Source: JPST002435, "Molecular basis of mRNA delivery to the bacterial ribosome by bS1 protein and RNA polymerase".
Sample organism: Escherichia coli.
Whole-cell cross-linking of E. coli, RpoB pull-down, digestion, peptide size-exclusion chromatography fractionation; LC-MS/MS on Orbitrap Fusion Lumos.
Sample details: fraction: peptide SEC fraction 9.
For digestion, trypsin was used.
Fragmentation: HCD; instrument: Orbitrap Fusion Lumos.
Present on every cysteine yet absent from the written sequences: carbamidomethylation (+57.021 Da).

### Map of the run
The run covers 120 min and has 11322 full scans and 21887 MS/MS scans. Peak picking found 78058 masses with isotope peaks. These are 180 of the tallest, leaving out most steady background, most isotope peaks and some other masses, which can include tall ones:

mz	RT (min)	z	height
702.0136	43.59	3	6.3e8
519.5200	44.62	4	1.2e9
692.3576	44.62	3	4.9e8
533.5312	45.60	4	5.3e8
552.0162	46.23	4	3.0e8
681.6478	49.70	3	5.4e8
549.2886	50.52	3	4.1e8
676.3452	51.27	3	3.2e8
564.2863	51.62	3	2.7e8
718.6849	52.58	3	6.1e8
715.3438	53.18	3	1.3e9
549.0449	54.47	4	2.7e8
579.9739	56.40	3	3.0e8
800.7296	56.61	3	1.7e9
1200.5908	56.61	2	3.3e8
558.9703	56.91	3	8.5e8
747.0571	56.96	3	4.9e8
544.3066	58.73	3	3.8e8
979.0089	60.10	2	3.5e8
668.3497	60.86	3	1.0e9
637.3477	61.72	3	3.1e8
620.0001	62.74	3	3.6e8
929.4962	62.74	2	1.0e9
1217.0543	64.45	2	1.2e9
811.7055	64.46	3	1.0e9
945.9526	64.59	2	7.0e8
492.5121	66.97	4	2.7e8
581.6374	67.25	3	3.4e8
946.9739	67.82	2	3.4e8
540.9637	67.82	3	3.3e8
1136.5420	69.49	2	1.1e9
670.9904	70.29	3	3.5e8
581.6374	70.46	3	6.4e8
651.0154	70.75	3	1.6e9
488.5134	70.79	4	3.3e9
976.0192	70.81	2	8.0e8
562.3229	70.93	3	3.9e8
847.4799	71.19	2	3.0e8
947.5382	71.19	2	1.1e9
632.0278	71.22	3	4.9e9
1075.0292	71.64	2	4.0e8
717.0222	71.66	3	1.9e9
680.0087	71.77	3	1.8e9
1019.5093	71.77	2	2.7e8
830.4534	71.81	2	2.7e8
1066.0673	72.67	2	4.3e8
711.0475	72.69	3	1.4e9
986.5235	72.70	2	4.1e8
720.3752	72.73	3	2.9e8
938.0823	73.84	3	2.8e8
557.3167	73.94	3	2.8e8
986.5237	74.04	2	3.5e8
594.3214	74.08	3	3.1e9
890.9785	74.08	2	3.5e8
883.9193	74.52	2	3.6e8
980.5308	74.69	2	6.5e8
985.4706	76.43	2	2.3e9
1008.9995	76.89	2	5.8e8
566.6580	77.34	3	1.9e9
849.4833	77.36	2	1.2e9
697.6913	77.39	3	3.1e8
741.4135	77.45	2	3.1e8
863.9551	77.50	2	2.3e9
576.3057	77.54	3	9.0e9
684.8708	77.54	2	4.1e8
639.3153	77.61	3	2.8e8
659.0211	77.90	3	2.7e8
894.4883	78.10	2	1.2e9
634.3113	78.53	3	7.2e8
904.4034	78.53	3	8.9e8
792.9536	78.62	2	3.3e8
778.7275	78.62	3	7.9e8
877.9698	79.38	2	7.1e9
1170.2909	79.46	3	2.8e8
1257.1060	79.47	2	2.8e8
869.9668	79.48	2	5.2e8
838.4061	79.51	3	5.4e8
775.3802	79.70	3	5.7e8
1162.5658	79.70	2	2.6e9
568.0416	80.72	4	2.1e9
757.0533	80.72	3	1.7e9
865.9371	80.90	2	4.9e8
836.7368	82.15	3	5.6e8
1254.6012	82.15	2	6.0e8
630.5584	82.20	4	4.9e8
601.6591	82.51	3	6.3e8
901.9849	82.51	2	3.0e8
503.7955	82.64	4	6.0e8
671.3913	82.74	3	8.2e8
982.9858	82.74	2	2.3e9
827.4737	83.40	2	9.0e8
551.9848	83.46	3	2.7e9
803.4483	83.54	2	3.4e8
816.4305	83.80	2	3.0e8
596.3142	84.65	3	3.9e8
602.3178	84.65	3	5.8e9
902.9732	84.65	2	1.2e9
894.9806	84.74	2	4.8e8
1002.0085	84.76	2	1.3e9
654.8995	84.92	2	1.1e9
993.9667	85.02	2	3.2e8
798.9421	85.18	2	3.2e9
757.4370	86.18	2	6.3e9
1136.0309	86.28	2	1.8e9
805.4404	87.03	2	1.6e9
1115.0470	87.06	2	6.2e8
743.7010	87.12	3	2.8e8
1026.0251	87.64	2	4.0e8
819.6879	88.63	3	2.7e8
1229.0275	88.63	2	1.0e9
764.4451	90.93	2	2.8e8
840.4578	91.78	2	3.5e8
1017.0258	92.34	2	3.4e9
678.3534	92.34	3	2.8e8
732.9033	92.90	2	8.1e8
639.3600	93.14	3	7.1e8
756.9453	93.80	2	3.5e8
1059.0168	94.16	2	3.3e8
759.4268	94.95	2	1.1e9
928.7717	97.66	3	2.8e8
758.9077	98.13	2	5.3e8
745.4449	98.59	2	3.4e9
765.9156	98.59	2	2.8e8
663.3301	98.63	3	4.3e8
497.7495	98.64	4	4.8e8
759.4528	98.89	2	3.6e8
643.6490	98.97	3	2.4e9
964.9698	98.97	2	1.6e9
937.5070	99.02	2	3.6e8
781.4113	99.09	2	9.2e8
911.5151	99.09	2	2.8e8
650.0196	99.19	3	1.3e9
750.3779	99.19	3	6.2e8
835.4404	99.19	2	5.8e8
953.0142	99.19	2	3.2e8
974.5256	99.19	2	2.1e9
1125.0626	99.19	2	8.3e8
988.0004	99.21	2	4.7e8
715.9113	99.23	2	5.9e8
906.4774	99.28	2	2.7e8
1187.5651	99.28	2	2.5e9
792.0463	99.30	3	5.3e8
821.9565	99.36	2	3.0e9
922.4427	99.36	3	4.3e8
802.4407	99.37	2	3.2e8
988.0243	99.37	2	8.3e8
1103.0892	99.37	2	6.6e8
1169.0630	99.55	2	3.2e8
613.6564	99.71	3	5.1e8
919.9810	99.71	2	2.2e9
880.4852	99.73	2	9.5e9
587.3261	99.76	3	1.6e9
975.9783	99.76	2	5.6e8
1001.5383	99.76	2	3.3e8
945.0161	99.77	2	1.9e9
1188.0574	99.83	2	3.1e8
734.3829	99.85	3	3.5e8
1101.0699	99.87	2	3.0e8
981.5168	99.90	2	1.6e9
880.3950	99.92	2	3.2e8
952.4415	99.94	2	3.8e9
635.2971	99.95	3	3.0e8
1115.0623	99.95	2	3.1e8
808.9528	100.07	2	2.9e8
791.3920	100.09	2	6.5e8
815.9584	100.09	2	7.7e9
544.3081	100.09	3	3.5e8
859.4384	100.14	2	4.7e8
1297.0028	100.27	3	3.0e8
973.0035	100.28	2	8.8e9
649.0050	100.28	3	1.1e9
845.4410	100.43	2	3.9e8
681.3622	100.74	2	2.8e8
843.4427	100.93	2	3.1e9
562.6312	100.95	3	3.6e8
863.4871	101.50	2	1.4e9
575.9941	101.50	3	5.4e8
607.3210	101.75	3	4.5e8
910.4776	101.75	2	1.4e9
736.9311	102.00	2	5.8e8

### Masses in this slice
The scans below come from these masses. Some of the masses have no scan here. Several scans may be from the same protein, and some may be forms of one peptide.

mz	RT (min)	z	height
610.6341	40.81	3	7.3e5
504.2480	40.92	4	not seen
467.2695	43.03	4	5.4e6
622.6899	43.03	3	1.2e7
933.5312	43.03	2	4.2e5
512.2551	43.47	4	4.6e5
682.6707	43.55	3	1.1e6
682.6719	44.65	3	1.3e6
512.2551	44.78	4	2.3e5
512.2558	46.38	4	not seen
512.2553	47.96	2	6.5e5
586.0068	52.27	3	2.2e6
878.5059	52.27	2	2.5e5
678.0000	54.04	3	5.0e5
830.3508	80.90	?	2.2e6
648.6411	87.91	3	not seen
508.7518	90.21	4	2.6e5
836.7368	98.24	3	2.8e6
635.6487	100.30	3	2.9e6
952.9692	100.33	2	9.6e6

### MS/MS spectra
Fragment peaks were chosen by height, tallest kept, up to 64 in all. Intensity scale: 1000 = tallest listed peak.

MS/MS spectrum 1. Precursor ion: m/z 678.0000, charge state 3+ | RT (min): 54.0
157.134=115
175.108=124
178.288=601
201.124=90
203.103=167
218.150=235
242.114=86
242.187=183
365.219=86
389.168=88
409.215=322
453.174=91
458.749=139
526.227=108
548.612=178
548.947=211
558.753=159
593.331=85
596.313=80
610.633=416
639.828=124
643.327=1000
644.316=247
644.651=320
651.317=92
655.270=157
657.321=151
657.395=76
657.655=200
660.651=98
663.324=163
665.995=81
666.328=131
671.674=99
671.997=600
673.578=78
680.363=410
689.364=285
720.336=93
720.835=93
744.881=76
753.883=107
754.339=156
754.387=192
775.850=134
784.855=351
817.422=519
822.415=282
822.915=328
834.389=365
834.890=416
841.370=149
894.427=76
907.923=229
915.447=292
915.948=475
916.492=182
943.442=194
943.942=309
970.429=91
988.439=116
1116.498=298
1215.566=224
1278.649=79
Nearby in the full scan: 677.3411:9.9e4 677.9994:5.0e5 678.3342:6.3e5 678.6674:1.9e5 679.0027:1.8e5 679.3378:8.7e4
Peptide: TTGEHEVSFQVHSEVFAK (near certain)
Explained peaks:
| m/z | ion |
|---|---|
| 175.108 | a2 |
| 201.124 | y2-17 |
| 203.103 | b2 |
| 218.150 | y2 |
| 242.114 | b3-18 |
| 365.219 | y3 |
| 389.168 | b4 |
| 409.215 | y7(2+) |
| 453.174 | internal GEHE |
| 458.749 | y8(2+) |
| 526.227 | b5 |
| 558.753 | b10(2+) |
| 593.331 | y5 |
| 596.313 | y10(2+) |
| 610.633 | y16(3+) |
| 639.828 | y11(2+) |
| 644.316 | y17(3+) |
| 644.651 | y17(3+) 13C |
| 655.270 | b6 |
| 671.997 | parent-18(3+) |
| 680.363 | y6 |
| 689.364 | y12(2+) |
| 720.336 | b13(2+) |
| 720.835 | b13(2+) 13C |
| 744.881 | y13-18(2+) |
| 753.883 | y13(2+) |
| 754.339 | b7 |
| 754.387 | y13(2+) 13C |
| 775.850 | b14-18(2+) |
| 784.855 | b14(2+) |
| 817.422 | y7 |
| 822.415 | y14(2+) |
| 822.915 | y14(2+) 13C |
| 834.389 | b15(2+) |
| 834.890 | b15(2+) 13C |
| 841.370 | b8 |
| 907.923 | b16(2+) |
| 915.447 | y16(2+) |
| 915.948 | y16(2+) 13C |
| 916.492 | y8 |
| 943.442 | b17(2+) |
| 943.942 | b17(2+) 13C |
| 970.429 | b9-18 |
| 988.439 | b9 |
| 1116.498 | b10 |
| 1215.566 | b11 |
| 1278.649 | y11 |

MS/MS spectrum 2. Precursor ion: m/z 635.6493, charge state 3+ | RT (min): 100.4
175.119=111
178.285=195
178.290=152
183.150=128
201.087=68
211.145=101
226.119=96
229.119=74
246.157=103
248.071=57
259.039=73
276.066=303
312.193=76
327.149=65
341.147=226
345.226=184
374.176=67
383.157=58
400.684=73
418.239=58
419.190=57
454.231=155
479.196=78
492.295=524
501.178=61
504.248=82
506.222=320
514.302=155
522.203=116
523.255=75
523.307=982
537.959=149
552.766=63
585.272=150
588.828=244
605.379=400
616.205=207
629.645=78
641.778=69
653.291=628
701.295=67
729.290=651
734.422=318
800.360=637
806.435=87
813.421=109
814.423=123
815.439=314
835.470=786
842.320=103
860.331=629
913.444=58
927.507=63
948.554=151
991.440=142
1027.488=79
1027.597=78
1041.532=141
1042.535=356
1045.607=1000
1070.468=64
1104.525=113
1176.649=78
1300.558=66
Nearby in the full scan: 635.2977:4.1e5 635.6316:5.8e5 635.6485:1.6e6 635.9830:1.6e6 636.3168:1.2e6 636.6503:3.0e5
Peptide: DCPQDIMPLTELFVAR (near certain)
Explained peaks:
| m/z | ion |
|---|---|
| 175.119 | y1 |
| 183.150 | internal PL-28 |
| 211.145 | internal PL |
| 226.119 | internal PQ |
| 229.119 | internal DI |
| 246.157 | y2 |
| 248.071 | a2 |
| 276.066 | b2 |
| 312.193 | internal PLT |
| 341.147 | internal PQD |
| 345.226 | y3 |
| 418.239 | y7(2+) |
| 454.231 | internal PQDI |
| 492.295 | y4 |
| 501.178 | b4 |
| 514.302 | y9-18(2+) |
| 523.307 | y9(2+) |
| 585.272 | internal PQDIM |
| 588.828 | y10(2+) |
| 605.379 | y5 |
| 616.205 | b5 |
| 629.645 | parent-18(3+) |
| 701.295 | a6 |
| 729.290 | b6 |
| 734.422 | y6 |
| 806.435 | y14-18(2+) |
| 815.439 | y14(2+) |
| 835.470 | y7 |
| 842.320 | b7-18 |
| 860.331 | b7 |
| 948.554 | y8 |
| 1027.597 | y9-18 |
| 1045.607 | y9 |
| 1070.468 | b9 |
| 1176.649 | y10 |
| 1300.558 | b11 |
Likely interfering peptide: EAAESLFENLFFSEDR/3 at m/z 635.30, with b2 201.087, y3 419.190, y4 506.222, y5 653.291, y6 800.360, y7 913.444, b9 991.440, y8 1027.488, b10 1104.525

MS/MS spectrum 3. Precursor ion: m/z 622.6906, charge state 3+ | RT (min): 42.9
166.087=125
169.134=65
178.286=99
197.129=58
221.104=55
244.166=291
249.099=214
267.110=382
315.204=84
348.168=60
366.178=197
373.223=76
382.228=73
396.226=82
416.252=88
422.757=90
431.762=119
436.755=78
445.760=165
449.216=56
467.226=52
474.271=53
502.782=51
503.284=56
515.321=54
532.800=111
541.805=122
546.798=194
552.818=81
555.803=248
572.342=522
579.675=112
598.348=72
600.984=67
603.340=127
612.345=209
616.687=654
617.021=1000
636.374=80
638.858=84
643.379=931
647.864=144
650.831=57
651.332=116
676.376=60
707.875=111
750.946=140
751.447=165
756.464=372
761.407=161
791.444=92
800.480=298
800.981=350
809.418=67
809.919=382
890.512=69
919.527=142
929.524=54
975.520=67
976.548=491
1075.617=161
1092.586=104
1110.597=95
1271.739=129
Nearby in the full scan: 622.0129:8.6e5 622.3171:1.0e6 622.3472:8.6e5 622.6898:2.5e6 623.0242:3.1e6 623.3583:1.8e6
Peptide: EHVTKPVVGYIAGVTAPK (near certain)
Explained peaks:
| m/z | ion |
|---|---|
| 169.134 | internal PV-28 |
| 197.129 | internal PV |
| 244.166 | y2 |
| 249.099 | b2-18 |
| 267.110 | b2 |
| 315.204 | y3 |
| 348.168 | b3-18 |
| 366.178 | b3 |
| 396.226 | b7(2+) |
| 416.252 | y4 |
| 436.755 | b8-18(2+) |
| 445.760 | b8(2+) |
| 449.216 | b4-18 |
| 467.226 | b4 |
| 474.271 | b9(2+) |
| 515.321 | y5 |
| 546.798 | b10-18(2+) |
| 555.803 | b10(2+) |
| 572.342 | y6 |
| 579.675 | y17(3+) |
| 603.340 | b11-18(2+) |
| 612.345 | b11(2+) |
| 616.687 | parent-18(3+) |
| 617.021 | parent-18(3+) 13C |
| 636.374 | y13(2+) |
| 638.858 | b12-18(2+) |
| 643.379 | y7 |
| 647.864 | b12(2+) |
| 676.376 | b13(2+) |
| 750.946 | y15(2+) |
| 751.447 | y15(2+) 13C |
| 756.464 | y8 |
| 791.444 | b7 |
| 800.480 | y16(2+) |
| 800.981 | y16(2+) 13C |
| 890.512 | b8 |
| 919.527 | y9 |
| 929.524 | b9-18 |
| 976.548 | y10 |
| 1075.617 | y11 |
| 1092.586 | b10-18 |
| 1110.597 | b10 |
| 1271.739 | y13 |

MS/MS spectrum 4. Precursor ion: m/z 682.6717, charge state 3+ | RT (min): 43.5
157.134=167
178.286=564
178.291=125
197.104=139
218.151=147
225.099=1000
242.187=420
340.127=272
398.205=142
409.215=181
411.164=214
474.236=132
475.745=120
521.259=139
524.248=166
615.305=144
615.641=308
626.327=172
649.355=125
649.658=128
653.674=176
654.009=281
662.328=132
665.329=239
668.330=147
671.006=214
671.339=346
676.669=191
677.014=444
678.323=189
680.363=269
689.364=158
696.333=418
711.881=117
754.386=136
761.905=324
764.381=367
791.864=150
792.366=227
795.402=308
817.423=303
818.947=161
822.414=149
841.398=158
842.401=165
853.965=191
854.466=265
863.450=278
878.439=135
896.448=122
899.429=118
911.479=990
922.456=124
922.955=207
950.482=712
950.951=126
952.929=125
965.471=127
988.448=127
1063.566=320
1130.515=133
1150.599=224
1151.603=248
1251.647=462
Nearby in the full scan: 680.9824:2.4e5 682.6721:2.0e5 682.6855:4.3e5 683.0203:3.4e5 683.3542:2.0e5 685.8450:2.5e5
Peptide: TTGE(me)HEVSFQVHSEVFAK (long shot)
Explained peaks:
| m/z | ion |
|---|---|
| 218.151 | y2 |
| 409.215 | y7(2+) |
| 615.305 | y16(3+) |
| 615.641 | y16(3+) 13C |
| 676.669 | parent-18(3+) |
| 680.363 | y6 |
| 689.364 | y12(2+) |
| 791.864 | b14(2+) |
| 792.366 | b14(2+) 13C |
| 817.423 | y7 |
| 822.414 | y14(2+) |
| 841.398 | b15(2+) |
| 922.456 | y16(2+) |
| 922.955 | y16(2+) 13C |
| 1130.515 | b10 |

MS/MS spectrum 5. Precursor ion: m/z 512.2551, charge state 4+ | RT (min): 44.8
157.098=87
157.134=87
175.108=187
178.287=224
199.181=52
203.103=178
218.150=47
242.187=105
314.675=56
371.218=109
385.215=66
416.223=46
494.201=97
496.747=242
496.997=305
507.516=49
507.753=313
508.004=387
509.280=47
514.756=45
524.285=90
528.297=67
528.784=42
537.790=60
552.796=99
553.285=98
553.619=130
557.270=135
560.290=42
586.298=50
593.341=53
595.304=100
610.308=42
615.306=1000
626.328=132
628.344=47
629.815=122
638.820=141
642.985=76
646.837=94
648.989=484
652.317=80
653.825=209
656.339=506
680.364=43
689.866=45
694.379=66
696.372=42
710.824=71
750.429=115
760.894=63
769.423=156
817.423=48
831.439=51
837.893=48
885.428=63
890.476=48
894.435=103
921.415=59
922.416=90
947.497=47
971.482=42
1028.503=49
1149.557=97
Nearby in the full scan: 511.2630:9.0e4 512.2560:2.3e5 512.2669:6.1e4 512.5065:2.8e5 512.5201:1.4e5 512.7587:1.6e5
Relative to scan 1, this peptide measures about 14.01 Da heavier. Recurring here: that scan's b2 and y2. Shifted by that mass, divided by the ion's charge: scan 1's y6 to 694.379, y7 to 831.439, y7(2+) to 416.223, y11(2+) to 646.837, y12(2+) to 696.372.
Peptide: TTGEHEVSFQVHSE(me)VFAK (likely)
Explained peaks:
| m/z | ion |
|---|---|
| 175.108 | a2 |
| 203.103 | b2 |
| 218.150 | y2 |
| 416.223 | y7(2+) |
| 507.753 | parent-18(4+) |
| 508.004 | parent-17(4+) |
| 553.285 | y14(3+) |
| 553.619 | y14(3+) 13C |
| 615.306 | y16(3+) |
| 646.837 | y11(2+) |
| 648.989 | y17(3+) |
| 694.379 | y6 |
| 696.372 | y12(2+) |
| 760.894 | y13(2+) |
| 831.439 | y7 |
| 885.428 | y15-17(2+) |

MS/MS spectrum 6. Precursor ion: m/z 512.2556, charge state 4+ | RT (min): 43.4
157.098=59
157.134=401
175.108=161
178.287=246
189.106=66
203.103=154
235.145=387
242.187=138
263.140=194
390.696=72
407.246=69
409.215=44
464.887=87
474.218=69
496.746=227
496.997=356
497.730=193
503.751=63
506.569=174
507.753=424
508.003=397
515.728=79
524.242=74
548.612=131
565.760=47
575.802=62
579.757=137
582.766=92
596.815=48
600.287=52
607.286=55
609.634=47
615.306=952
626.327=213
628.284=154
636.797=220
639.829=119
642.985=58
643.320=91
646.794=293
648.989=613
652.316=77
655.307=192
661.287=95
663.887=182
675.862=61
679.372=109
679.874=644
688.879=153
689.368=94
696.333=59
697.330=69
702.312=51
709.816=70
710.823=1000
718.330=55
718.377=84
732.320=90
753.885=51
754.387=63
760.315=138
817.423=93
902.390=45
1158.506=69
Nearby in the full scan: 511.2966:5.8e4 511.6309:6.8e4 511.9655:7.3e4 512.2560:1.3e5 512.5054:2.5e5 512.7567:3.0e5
Peptide: TTGE(me)HEVSFQVHSEVFAK (long shot) / TTGEHE(me)VSFQVHSEVFAK (long shot)
Explained peaks (top candidate):
| m/z | ion |
|---|---|
| 175.108 | a2 |
| 203.103 | b2 |
| 409.215 | y7(2+) |
| 507.753 | parent-18(4+) |
| 508.003 | parent-17(4+) |
| 548.612 | y14(3+) |
| 565.760 | b10(2+) |
| 639.829 | y11(2+) |
| 648.989 | y17(3+) |
| 689.368 | y12(2+) |
| 718.330 | b13-18(2+) |
| 753.885 | y13(2+) |
| 754.387 | y13(2+) 13C |
| 817.423 | y7 |

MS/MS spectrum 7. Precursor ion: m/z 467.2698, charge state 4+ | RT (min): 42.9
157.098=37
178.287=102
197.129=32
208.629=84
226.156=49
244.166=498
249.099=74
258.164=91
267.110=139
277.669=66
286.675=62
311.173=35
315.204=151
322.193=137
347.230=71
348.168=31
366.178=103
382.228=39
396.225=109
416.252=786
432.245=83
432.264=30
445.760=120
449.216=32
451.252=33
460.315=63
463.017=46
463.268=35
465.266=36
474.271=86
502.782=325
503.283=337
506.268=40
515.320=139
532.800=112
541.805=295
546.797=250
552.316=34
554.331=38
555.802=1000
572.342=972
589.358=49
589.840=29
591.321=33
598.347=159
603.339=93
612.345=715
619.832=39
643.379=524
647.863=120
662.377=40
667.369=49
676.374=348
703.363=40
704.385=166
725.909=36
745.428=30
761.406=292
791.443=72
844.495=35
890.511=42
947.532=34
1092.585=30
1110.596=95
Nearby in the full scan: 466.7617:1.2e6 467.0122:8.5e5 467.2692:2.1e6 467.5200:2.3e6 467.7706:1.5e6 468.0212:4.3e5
Same neutral mass as scan 3, in a different charge state and at about the same time. Recurring here: that scan's b12(2+), b13(2+), y2, y3, y4, y5, y6 and y7.
Peptide: EHVTKPVVGYIAGVTAPK (near certain)
Explained peaks:
| m/z | ion |
|---|---|
| 157.098 | internal VG |
| 197.129 | internal PV |
| 208.629 | y4(2+) |
| 226.156 | y2-18 |
| 244.166 | y2 |
| 249.099 | b2-18 |
| 258.164 | y5(2+) |
| 267.110 | b2 |
| 277.669 | y6-18(2+) |
| 286.675 | y6(2+) |
| 315.204 | y3 |
| 322.193 | y7(2+) |
| 348.168 | b3-18 |
| 366.178 | b3 |
| 396.225 | b7(2+) |
| 416.252 | y4 |
| 432.245 | b12(3+) |
| 445.760 | b8(2+) |
| 449.216 | b4-18 |
| 451.252 | b13(3+) |
| 463.017 | parent-17(4+) |
| 463.268 | parent-17(4+) 13C |
| 465.266 | b9-18(2+) |
| 474.271 | b9(2+) |
| 515.320 | y5 |
| 546.797 | b10-18(2+) |
| 554.331 | y6-18 |
| 555.802 | b10(2+) |
| 572.342 | y6 |
| 603.339 | b11-18(2+) |
| 612.345 | b11(2+) |
| 643.379 | y7 |
| 647.863 | b12(2+) |
| 667.369 | b13-18(2+) |
| 676.374 | b13(2+) |
| 725.909 | b14(2+) |
| 791.443 | b7 |
| 890.511 | b8 |
| 947.532 | b9 |
| 1092.585 | b10-18 |
| 1110.596 | b10 |
Likely interfering peptide: VKHPSEIVNVGDEITVK/4 at m/z 466.76, with y3 347.230, y4 460.315, y5 589.358, y6 704.385, y7 761.406

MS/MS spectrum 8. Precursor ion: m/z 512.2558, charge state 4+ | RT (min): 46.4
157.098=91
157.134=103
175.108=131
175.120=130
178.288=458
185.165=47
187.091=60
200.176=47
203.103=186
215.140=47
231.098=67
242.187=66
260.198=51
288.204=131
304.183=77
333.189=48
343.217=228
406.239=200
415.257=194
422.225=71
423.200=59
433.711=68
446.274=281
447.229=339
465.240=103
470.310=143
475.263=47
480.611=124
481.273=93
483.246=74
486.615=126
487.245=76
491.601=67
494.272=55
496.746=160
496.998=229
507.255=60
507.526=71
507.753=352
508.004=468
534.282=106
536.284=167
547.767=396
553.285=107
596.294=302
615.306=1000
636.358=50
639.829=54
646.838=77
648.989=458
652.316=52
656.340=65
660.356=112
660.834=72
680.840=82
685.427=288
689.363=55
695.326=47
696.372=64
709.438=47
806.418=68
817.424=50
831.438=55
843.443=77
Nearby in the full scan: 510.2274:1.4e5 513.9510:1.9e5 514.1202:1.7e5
Peptide: no reliable match

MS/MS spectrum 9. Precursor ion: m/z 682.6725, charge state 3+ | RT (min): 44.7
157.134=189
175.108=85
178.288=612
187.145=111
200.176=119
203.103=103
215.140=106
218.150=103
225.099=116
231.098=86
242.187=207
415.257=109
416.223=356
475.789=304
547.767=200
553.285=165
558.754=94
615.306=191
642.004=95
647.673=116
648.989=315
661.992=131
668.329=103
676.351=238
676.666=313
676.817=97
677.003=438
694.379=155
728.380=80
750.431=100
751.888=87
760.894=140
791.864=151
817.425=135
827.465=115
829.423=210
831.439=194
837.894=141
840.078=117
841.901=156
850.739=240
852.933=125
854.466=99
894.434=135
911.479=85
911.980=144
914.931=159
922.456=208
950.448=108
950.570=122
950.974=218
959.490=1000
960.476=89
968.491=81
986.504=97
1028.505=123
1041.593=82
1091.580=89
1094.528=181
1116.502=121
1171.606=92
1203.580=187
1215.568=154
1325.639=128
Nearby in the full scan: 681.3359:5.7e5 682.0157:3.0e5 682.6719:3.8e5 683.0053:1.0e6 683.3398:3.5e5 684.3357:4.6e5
Against scan 1, the neutral mass is about 14.02 Da heavier. Recurring here: scan 1's b2, b10, b10(2+), b11 and y2. Shifted by that mass, divided by the ion's charge: scan 1's b14(2+) to 791.864, b16(2+) to 914.931, b17(2+) to 950.448, y6 to 694.379, y7 to 831.439.
Peptide: TTGEHEVSFQVHSE(me)VFAK (very likely)
Explained peaks:
| m/z | ion |
|---|---|
| 175.108 | a2 |
| 203.103 | b2 |
| 218.150 | y2 |
| 416.223 | y7(2+) |
| 558.754 | b10(2+) |
| 615.306 | y16(3+) |
| 648.989 | y17(3+) |
| 676.666 | parent-18(3+) |
| 676.817 | b12(2+) |
| 677.003 | parent-17(3+) |
| 694.379 | y6 |
| 751.888 | y13-18(2+) |
| 760.894 | y13(2+) |
| 791.864 | b14(2+) |
| 829.423 | y14(2+) |
| 831.439 | y7 |
| 914.931 | b16(2+) |
| 922.456 | y16(2+) |
| 950.448 | b17(2+) |
| 1116.502 | b10 |
| 1215.568 | b11 |

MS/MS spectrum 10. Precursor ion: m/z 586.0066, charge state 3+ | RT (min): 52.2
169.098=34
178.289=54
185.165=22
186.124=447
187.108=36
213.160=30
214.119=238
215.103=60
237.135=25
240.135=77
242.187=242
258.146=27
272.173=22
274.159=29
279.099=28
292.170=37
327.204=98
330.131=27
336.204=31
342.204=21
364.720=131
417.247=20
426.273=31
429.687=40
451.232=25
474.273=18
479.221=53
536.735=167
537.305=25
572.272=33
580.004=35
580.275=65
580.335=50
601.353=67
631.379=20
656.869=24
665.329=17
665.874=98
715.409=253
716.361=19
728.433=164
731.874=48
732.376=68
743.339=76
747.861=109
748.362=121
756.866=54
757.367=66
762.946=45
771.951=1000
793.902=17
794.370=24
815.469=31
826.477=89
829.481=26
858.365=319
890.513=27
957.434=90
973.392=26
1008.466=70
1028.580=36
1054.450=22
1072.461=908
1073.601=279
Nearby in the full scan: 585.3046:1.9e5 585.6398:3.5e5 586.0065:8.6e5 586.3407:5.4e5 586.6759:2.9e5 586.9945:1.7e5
Peptide: NVLVEKPFTPTLAQAK (near certain)
Explained peaks:
| m/z | ion |
|---|---|
| 185.165 | internal VL-28 |
| 186.124 | a2 |
| 213.160 | internal VL |
| 214.119 | b2 |
| 240.135 | internal EK-18 |
| 258.146 | internal EK |
| 327.204 | b3 |
| 342.204 | internal LVE |
| 364.720 | y7(2+) |
| 417.247 | y4 |
| 426.273 | b4 |
| 474.273 | internal KPFT |
| 537.305 | y10(2+) |
| 580.004 | parent-18(3+) |
| 580.335 | parent-17(3+) |
| 601.353 | y11(2+) |
| 631.379 | y6 |
| 656.869 | y12-18(2+) |
| 665.874 | y12(2+) |
| 715.409 | y13(2+) |
| 728.433 | y7 |
| 762.946 | y14-18(2+) |
| 771.951 | y14(2+) |
| 829.481 | y8 |
| 1028.580 | b9 |
| 1073.601 | y10 |

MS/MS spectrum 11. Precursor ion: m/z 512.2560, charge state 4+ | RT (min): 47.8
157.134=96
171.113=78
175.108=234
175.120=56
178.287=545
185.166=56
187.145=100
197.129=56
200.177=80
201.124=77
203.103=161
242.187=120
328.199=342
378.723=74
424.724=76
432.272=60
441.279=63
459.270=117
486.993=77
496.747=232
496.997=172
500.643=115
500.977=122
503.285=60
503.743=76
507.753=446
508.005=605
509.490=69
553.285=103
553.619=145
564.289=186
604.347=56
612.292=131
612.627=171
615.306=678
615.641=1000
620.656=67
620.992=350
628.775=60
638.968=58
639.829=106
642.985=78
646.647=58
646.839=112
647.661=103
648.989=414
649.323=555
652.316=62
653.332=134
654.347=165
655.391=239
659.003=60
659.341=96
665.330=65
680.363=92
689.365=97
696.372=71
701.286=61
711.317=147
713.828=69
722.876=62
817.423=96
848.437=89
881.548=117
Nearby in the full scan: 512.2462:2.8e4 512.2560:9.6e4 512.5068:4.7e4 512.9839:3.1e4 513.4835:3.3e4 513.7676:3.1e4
Peptide: no reliable match

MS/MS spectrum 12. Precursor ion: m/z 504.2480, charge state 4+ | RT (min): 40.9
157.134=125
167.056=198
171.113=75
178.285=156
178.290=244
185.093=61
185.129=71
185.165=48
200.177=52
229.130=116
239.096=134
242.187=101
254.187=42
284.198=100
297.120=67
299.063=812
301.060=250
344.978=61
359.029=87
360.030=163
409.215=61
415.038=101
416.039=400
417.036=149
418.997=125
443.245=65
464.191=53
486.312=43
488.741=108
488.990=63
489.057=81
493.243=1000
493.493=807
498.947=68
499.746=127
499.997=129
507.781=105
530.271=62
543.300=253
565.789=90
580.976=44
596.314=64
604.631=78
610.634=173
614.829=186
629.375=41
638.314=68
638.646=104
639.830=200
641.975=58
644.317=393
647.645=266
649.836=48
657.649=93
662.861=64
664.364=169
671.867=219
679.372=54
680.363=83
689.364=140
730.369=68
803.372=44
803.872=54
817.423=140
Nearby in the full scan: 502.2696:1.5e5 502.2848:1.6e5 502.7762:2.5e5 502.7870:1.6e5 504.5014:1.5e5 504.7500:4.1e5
Peptide: T(-h2o)TGEHEVSFQVHSEVFAK (long shot) / TT(-h2o)GEHEVSFQVHSEVFAK (long shot)
Explained peaks (top candidate):
| m/z | ion |
|---|---|
| 185.093 | b2 |
| 409.215 | y7(2+) |
| 499.746 | parent-18(4+) |
| 499.997 | parent-17(4+) |
| 596.314 | y10(2+) |
| 610.634 | y16(3+) |
| 639.830 | y11(2+) |
| 644.317 | y17(3+) |
| 680.363 | y6 |
| 689.364 | y12(2+) |
| 817.423 | y7 |

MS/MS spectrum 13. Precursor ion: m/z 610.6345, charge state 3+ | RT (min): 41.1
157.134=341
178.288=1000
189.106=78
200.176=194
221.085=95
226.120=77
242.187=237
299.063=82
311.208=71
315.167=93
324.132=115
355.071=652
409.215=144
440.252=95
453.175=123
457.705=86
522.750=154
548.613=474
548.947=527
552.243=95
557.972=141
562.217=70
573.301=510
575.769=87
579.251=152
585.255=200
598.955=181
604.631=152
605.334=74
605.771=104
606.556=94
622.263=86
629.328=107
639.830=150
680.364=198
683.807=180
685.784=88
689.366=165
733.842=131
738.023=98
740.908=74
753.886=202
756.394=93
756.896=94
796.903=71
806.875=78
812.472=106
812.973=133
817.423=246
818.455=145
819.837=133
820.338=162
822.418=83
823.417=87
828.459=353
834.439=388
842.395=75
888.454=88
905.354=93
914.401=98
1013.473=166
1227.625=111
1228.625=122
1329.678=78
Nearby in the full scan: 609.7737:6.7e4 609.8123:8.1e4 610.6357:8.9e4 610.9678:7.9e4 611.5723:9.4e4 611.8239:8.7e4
Against scan 1, this peptide measures about 202.10 Da lighter. Recurring here: scan 1's y6, y7, y7(2+), y11(2+), y12(2+), y13(2+) and y14(2+). Moved by the same mass, divided by the ion's charge: scan 1's b5 to 324.132 (b3 here), b6 to 453.175 (b4 here), b7 to 552.243 (b5 here), b10 to 914.401 (b8 here), b10(2+) to 457.705 (b8(2+) here).
Peptide: GEHEVSFQVHSEVFAK (near certain)
Explained peaks:
| m/z | ion |
|---|---|
| 324.132 | b3 |
| 409.215 | y7(2+) |
| 453.175 | b4 |
| 457.705 | b8(2+) |
| 548.613 | y14(3+) |
| 548.947 | y14(3+) 13C |
| 552.243 | b5 |
| 575.769 | b10(2+) |
| 604.631 | parent-18(3+) |
| 639.830 | y11(2+) |
| 680.364 | y6 |
| 683.807 | b12(2+) |
| 689.366 | y12(2+) |
| 753.886 | y13(2+) |
| 806.875 | b14(2+) |
| 817.423 | y7 |
| 822.418 | y14(2+) |
| 842.395 | b15(2+) |
| 914.401 | b8 |
| 1013.473 | b9 |

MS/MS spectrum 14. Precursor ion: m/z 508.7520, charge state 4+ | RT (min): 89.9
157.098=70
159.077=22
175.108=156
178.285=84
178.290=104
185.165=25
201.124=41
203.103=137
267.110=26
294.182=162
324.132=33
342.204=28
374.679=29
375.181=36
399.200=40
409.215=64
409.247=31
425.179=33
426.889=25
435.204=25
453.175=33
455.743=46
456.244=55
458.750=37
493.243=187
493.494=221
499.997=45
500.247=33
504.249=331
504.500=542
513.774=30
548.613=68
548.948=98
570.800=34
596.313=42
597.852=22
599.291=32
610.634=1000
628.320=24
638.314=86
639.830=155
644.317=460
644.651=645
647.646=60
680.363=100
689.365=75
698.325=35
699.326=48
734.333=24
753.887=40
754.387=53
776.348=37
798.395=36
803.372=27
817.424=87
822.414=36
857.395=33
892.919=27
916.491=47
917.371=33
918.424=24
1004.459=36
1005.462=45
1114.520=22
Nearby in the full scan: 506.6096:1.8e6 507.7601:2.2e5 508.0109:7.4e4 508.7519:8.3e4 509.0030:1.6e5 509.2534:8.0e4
The same neutral mass as scan 1, at another charge, but 36 min later. Shared peaks include that scan's y8(2+), y10(2+), y11(2+), y12(2+), y13(2+), y14(2+), y16(3+) and y17(3+).
Peptide: TTGEHEVSFQVHSEVFAK (near certain)
Explained peaks:
| m/z | ion |
|---|---|
| 159.077 | internal TG |
| 175.108 | a2 |
| 201.124 | y2-17 |
| 203.103 | b2 |
| 267.110 | internal EH |
| 324.132 | internal GEH |
| 409.215 | y7(2+) |
| 425.179 | internal TGEH |
| 426.889 | y11(3+) |
| 453.175 | internal GEHE |
| 458.750 | y8(2+) |
| 504.249 | parent-18(4+) |
| 504.500 | parent-17(4+) |
| 513.774 | y9-18(2+) |
| 548.613 | y14(3+) |
| 548.948 | y14(3+) 13C |
| 596.313 | y10(2+) |
| 610.634 | y16(3+) |
| 639.830 | y11(2+) |
| 644.317 | y17(3+) |
| 644.651 | y17(3+) 13C |
| 680.363 | y6 |
| 689.365 | y12(2+) |
| 753.887 | y13(2+) |
| 754.387 | y13(2+) 13C |
| 776.348 | b14-17(2+) |
| 817.424 | y7 |
| 822.414 | y14(2+) |
| 916.491 | y8 |

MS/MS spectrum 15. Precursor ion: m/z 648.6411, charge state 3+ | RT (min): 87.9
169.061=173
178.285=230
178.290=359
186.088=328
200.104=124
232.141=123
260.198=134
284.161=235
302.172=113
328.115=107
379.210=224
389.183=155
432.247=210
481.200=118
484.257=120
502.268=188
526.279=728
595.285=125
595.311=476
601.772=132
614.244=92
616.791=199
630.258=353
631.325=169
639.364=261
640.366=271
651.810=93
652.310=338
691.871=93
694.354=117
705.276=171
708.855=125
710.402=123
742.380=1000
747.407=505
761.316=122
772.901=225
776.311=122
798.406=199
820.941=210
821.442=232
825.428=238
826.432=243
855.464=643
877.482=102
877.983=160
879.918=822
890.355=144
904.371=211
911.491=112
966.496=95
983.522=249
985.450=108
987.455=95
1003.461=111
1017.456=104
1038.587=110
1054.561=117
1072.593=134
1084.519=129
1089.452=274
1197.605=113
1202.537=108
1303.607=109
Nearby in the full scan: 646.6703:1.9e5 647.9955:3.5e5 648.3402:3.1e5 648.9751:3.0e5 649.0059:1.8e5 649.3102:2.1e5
Peptide: ANPDDTFEAQLFYGDLK (near certain)
Explained peaks:
| m/z | ion |
|---|---|
| 169.061 | b2-17 |
| 186.088 | b2 |
| 260.198 | y2 |
| 328.115 | internal PDD |
| 432.247 | y4 |
| 595.311 | y5 |
| 614.244 | b6 |
| 705.276 | internal PDDTFE |
| 742.380 | y6 |
| 761.316 | b7 |
| 855.464 | y7 |
| 879.918 | y15(2+) |
| 890.355 | b8 |
| 966.496 | y8-17 |
| 983.522 | y8 |
| 1054.561 | y9 |
| 1089.452 | b10 |
| 1202.537 | b11 |
Likely interfering peptide: EGELKTTDELDAIFFGR/3 at m/z 647.66, with y2 232.141, y3 379.210, y4 526.279, y5 639.364, y6 710.402, y7 825.428, b9 1003.461

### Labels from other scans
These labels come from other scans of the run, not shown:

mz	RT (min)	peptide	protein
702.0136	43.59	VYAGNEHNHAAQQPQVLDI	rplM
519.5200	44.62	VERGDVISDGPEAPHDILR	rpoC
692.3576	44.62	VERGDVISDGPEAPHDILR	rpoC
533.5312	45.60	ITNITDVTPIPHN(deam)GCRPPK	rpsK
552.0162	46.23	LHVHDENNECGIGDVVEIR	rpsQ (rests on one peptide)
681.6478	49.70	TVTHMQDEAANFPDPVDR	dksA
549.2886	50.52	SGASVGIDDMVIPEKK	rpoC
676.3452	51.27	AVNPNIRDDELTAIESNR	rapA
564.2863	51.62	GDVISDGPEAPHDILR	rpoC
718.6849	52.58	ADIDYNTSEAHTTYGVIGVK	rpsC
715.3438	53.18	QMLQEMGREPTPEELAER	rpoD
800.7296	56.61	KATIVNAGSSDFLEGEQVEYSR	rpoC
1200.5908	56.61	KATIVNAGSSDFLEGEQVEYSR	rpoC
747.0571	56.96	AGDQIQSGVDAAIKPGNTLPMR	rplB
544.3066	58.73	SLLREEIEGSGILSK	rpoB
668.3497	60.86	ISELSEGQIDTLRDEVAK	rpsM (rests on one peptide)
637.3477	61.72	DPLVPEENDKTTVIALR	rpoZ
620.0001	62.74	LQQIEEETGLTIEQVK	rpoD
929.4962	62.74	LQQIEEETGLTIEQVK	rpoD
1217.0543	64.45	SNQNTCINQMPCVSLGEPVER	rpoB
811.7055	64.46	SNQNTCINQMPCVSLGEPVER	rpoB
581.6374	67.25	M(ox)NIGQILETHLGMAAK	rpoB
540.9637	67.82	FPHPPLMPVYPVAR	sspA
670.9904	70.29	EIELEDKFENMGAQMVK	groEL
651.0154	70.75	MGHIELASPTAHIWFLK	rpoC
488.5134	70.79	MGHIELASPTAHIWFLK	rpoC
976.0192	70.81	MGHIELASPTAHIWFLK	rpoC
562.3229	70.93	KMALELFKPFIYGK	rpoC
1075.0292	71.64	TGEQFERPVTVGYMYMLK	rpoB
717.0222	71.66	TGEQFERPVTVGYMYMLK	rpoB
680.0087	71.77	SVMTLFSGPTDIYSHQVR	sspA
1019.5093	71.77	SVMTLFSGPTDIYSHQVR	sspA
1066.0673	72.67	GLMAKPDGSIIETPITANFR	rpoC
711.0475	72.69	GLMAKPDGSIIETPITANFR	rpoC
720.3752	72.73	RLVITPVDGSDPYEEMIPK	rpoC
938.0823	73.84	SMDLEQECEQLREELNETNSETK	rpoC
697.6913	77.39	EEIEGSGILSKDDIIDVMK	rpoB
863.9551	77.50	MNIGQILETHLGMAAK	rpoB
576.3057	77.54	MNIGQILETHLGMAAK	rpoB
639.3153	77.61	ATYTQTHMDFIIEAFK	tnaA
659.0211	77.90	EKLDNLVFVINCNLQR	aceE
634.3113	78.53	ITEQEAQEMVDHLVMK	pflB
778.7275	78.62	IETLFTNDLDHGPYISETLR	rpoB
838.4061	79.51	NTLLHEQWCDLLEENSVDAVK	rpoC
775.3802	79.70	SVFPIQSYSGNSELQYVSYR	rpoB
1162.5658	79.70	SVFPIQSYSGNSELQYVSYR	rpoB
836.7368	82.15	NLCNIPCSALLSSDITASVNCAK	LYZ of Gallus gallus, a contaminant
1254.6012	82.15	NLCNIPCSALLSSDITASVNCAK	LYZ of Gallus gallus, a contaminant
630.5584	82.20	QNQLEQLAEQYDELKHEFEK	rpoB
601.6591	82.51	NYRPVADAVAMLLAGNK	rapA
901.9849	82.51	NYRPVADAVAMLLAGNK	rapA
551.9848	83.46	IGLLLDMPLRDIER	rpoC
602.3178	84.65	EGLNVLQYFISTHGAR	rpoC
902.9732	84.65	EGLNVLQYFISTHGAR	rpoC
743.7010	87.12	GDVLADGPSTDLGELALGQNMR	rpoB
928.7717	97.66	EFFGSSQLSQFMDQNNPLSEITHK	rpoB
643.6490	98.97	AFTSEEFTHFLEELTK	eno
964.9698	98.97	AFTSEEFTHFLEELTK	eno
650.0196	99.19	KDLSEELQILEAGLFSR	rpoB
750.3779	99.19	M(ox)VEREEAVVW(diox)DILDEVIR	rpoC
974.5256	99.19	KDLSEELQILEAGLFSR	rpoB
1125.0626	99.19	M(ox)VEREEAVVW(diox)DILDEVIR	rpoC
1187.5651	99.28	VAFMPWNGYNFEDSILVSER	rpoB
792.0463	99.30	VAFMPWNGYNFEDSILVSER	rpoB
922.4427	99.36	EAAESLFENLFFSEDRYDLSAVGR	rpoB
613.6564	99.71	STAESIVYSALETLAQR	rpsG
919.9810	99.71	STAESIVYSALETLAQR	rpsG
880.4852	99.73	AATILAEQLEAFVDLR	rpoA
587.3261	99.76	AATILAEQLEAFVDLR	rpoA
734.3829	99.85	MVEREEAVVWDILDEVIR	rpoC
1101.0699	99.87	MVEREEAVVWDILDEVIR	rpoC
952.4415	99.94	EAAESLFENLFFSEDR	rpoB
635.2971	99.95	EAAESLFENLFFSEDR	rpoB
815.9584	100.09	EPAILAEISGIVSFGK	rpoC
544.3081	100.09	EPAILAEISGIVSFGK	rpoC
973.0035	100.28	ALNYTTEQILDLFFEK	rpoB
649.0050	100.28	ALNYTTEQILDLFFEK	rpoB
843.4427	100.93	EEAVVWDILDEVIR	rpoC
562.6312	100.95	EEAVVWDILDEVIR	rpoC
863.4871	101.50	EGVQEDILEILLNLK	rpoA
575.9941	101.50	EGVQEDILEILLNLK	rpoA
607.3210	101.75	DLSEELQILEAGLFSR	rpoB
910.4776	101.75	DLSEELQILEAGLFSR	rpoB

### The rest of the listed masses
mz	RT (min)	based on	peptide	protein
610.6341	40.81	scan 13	GEHEVSFQVHSEVFAK	rplI
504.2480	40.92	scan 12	T(-h2o)TGEHEVSFQVHSEVFAK (only a guess)	rplI, if the peptide is right
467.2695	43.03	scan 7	EHVTKPVVGYIAGVTAPK	sucD
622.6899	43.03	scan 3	EHVTKPVVGYIAGVTAPK	sucD
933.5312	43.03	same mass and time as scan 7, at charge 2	EHVTKPVVGYIAGVTAPK	sucD
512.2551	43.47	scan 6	TTGE(me)HEVSFQVHSEVFAK (only a guess)	rplI, if the peptide is right
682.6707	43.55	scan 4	TTGE(me)HEVSFQVHSEVFAK (only a guess)	rplI, if the peptide is right
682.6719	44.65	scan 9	TTGEHEVSFQVHSE(me)VFAK	rplI
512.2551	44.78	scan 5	TTGEHEVSFQVHSE(me)VFAK (uncertain)	rplI, if the peptide is right
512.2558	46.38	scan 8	not assigned	-
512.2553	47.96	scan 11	not assigned	-
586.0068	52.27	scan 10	NVLVEKPFTPTLAQAK	yhhX
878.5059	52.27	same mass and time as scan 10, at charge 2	NVLVEKPFTPTLAQAK	yhhX
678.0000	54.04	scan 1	TTGEHEVSFQVHSEVFAK	rplI
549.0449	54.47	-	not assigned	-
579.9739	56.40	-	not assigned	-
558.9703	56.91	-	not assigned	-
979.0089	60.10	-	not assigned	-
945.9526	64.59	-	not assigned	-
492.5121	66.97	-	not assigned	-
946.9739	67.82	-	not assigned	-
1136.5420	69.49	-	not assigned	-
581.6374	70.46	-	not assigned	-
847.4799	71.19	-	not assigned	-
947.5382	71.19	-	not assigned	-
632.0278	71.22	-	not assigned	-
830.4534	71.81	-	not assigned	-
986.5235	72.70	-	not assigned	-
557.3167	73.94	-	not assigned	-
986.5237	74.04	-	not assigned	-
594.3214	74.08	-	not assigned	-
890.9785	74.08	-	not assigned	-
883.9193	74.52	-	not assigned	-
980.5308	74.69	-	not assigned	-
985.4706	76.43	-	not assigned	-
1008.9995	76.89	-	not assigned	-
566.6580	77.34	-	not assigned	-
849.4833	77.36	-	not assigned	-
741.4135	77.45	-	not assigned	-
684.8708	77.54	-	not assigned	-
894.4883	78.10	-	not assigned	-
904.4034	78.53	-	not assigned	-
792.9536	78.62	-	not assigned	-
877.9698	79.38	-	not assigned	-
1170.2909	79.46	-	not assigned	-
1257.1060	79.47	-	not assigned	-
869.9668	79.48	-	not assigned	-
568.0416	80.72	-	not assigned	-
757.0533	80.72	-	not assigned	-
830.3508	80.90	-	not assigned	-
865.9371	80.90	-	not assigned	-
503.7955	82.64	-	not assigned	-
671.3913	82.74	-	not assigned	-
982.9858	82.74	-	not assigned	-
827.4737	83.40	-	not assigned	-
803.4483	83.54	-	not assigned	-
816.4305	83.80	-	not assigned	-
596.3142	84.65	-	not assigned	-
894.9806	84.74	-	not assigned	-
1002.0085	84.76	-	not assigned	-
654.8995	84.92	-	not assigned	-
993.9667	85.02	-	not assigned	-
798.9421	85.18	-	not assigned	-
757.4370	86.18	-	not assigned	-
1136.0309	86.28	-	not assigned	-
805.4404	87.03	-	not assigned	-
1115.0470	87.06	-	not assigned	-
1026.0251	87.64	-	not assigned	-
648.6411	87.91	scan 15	ANPDDTFEAQLFYGDLK	yhhX
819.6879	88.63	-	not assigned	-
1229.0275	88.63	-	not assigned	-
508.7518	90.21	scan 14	TTGEHEVSFQVHSEVFAK	rplI
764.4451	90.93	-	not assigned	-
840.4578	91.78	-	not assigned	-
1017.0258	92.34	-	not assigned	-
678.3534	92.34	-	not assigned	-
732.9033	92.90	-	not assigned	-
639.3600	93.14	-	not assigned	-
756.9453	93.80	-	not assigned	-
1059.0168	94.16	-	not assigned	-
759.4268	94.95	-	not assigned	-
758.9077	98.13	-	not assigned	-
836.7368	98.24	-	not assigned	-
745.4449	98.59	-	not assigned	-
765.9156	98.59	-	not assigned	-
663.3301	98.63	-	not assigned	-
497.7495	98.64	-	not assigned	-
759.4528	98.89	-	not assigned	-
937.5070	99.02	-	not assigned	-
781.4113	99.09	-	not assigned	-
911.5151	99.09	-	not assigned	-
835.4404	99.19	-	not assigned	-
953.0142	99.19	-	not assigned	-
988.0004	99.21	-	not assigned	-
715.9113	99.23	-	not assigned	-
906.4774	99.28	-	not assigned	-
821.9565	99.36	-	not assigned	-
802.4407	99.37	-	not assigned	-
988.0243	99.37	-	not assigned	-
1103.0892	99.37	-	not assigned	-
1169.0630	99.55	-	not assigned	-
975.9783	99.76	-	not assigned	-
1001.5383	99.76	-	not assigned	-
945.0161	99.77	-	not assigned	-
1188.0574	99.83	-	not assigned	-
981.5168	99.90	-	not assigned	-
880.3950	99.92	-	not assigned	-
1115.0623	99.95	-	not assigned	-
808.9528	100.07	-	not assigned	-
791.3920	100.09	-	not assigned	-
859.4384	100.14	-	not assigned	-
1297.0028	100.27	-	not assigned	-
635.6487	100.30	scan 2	DCPQDIMPLTELFVAR	tyrR
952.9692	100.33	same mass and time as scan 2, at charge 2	DCPQDIMPLTELFVAR	tyrR
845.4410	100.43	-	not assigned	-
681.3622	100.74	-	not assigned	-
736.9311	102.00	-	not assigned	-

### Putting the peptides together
- Scans 1, 9, 13 and 14: 2 peptides of Large ribosomal subunit protein bL9 (rplI, P0A7R3). These scans cover residues 124-141 of its 149 residues. Scans 4, 5, 6 and 12 may belong here too.
- Scans 10 and 15: 2 peptides of Uncharacterized oxidoreductase YhhX (yhhX, P46853). These scans cover residues 91-106 and 204-220 of its 345 residues.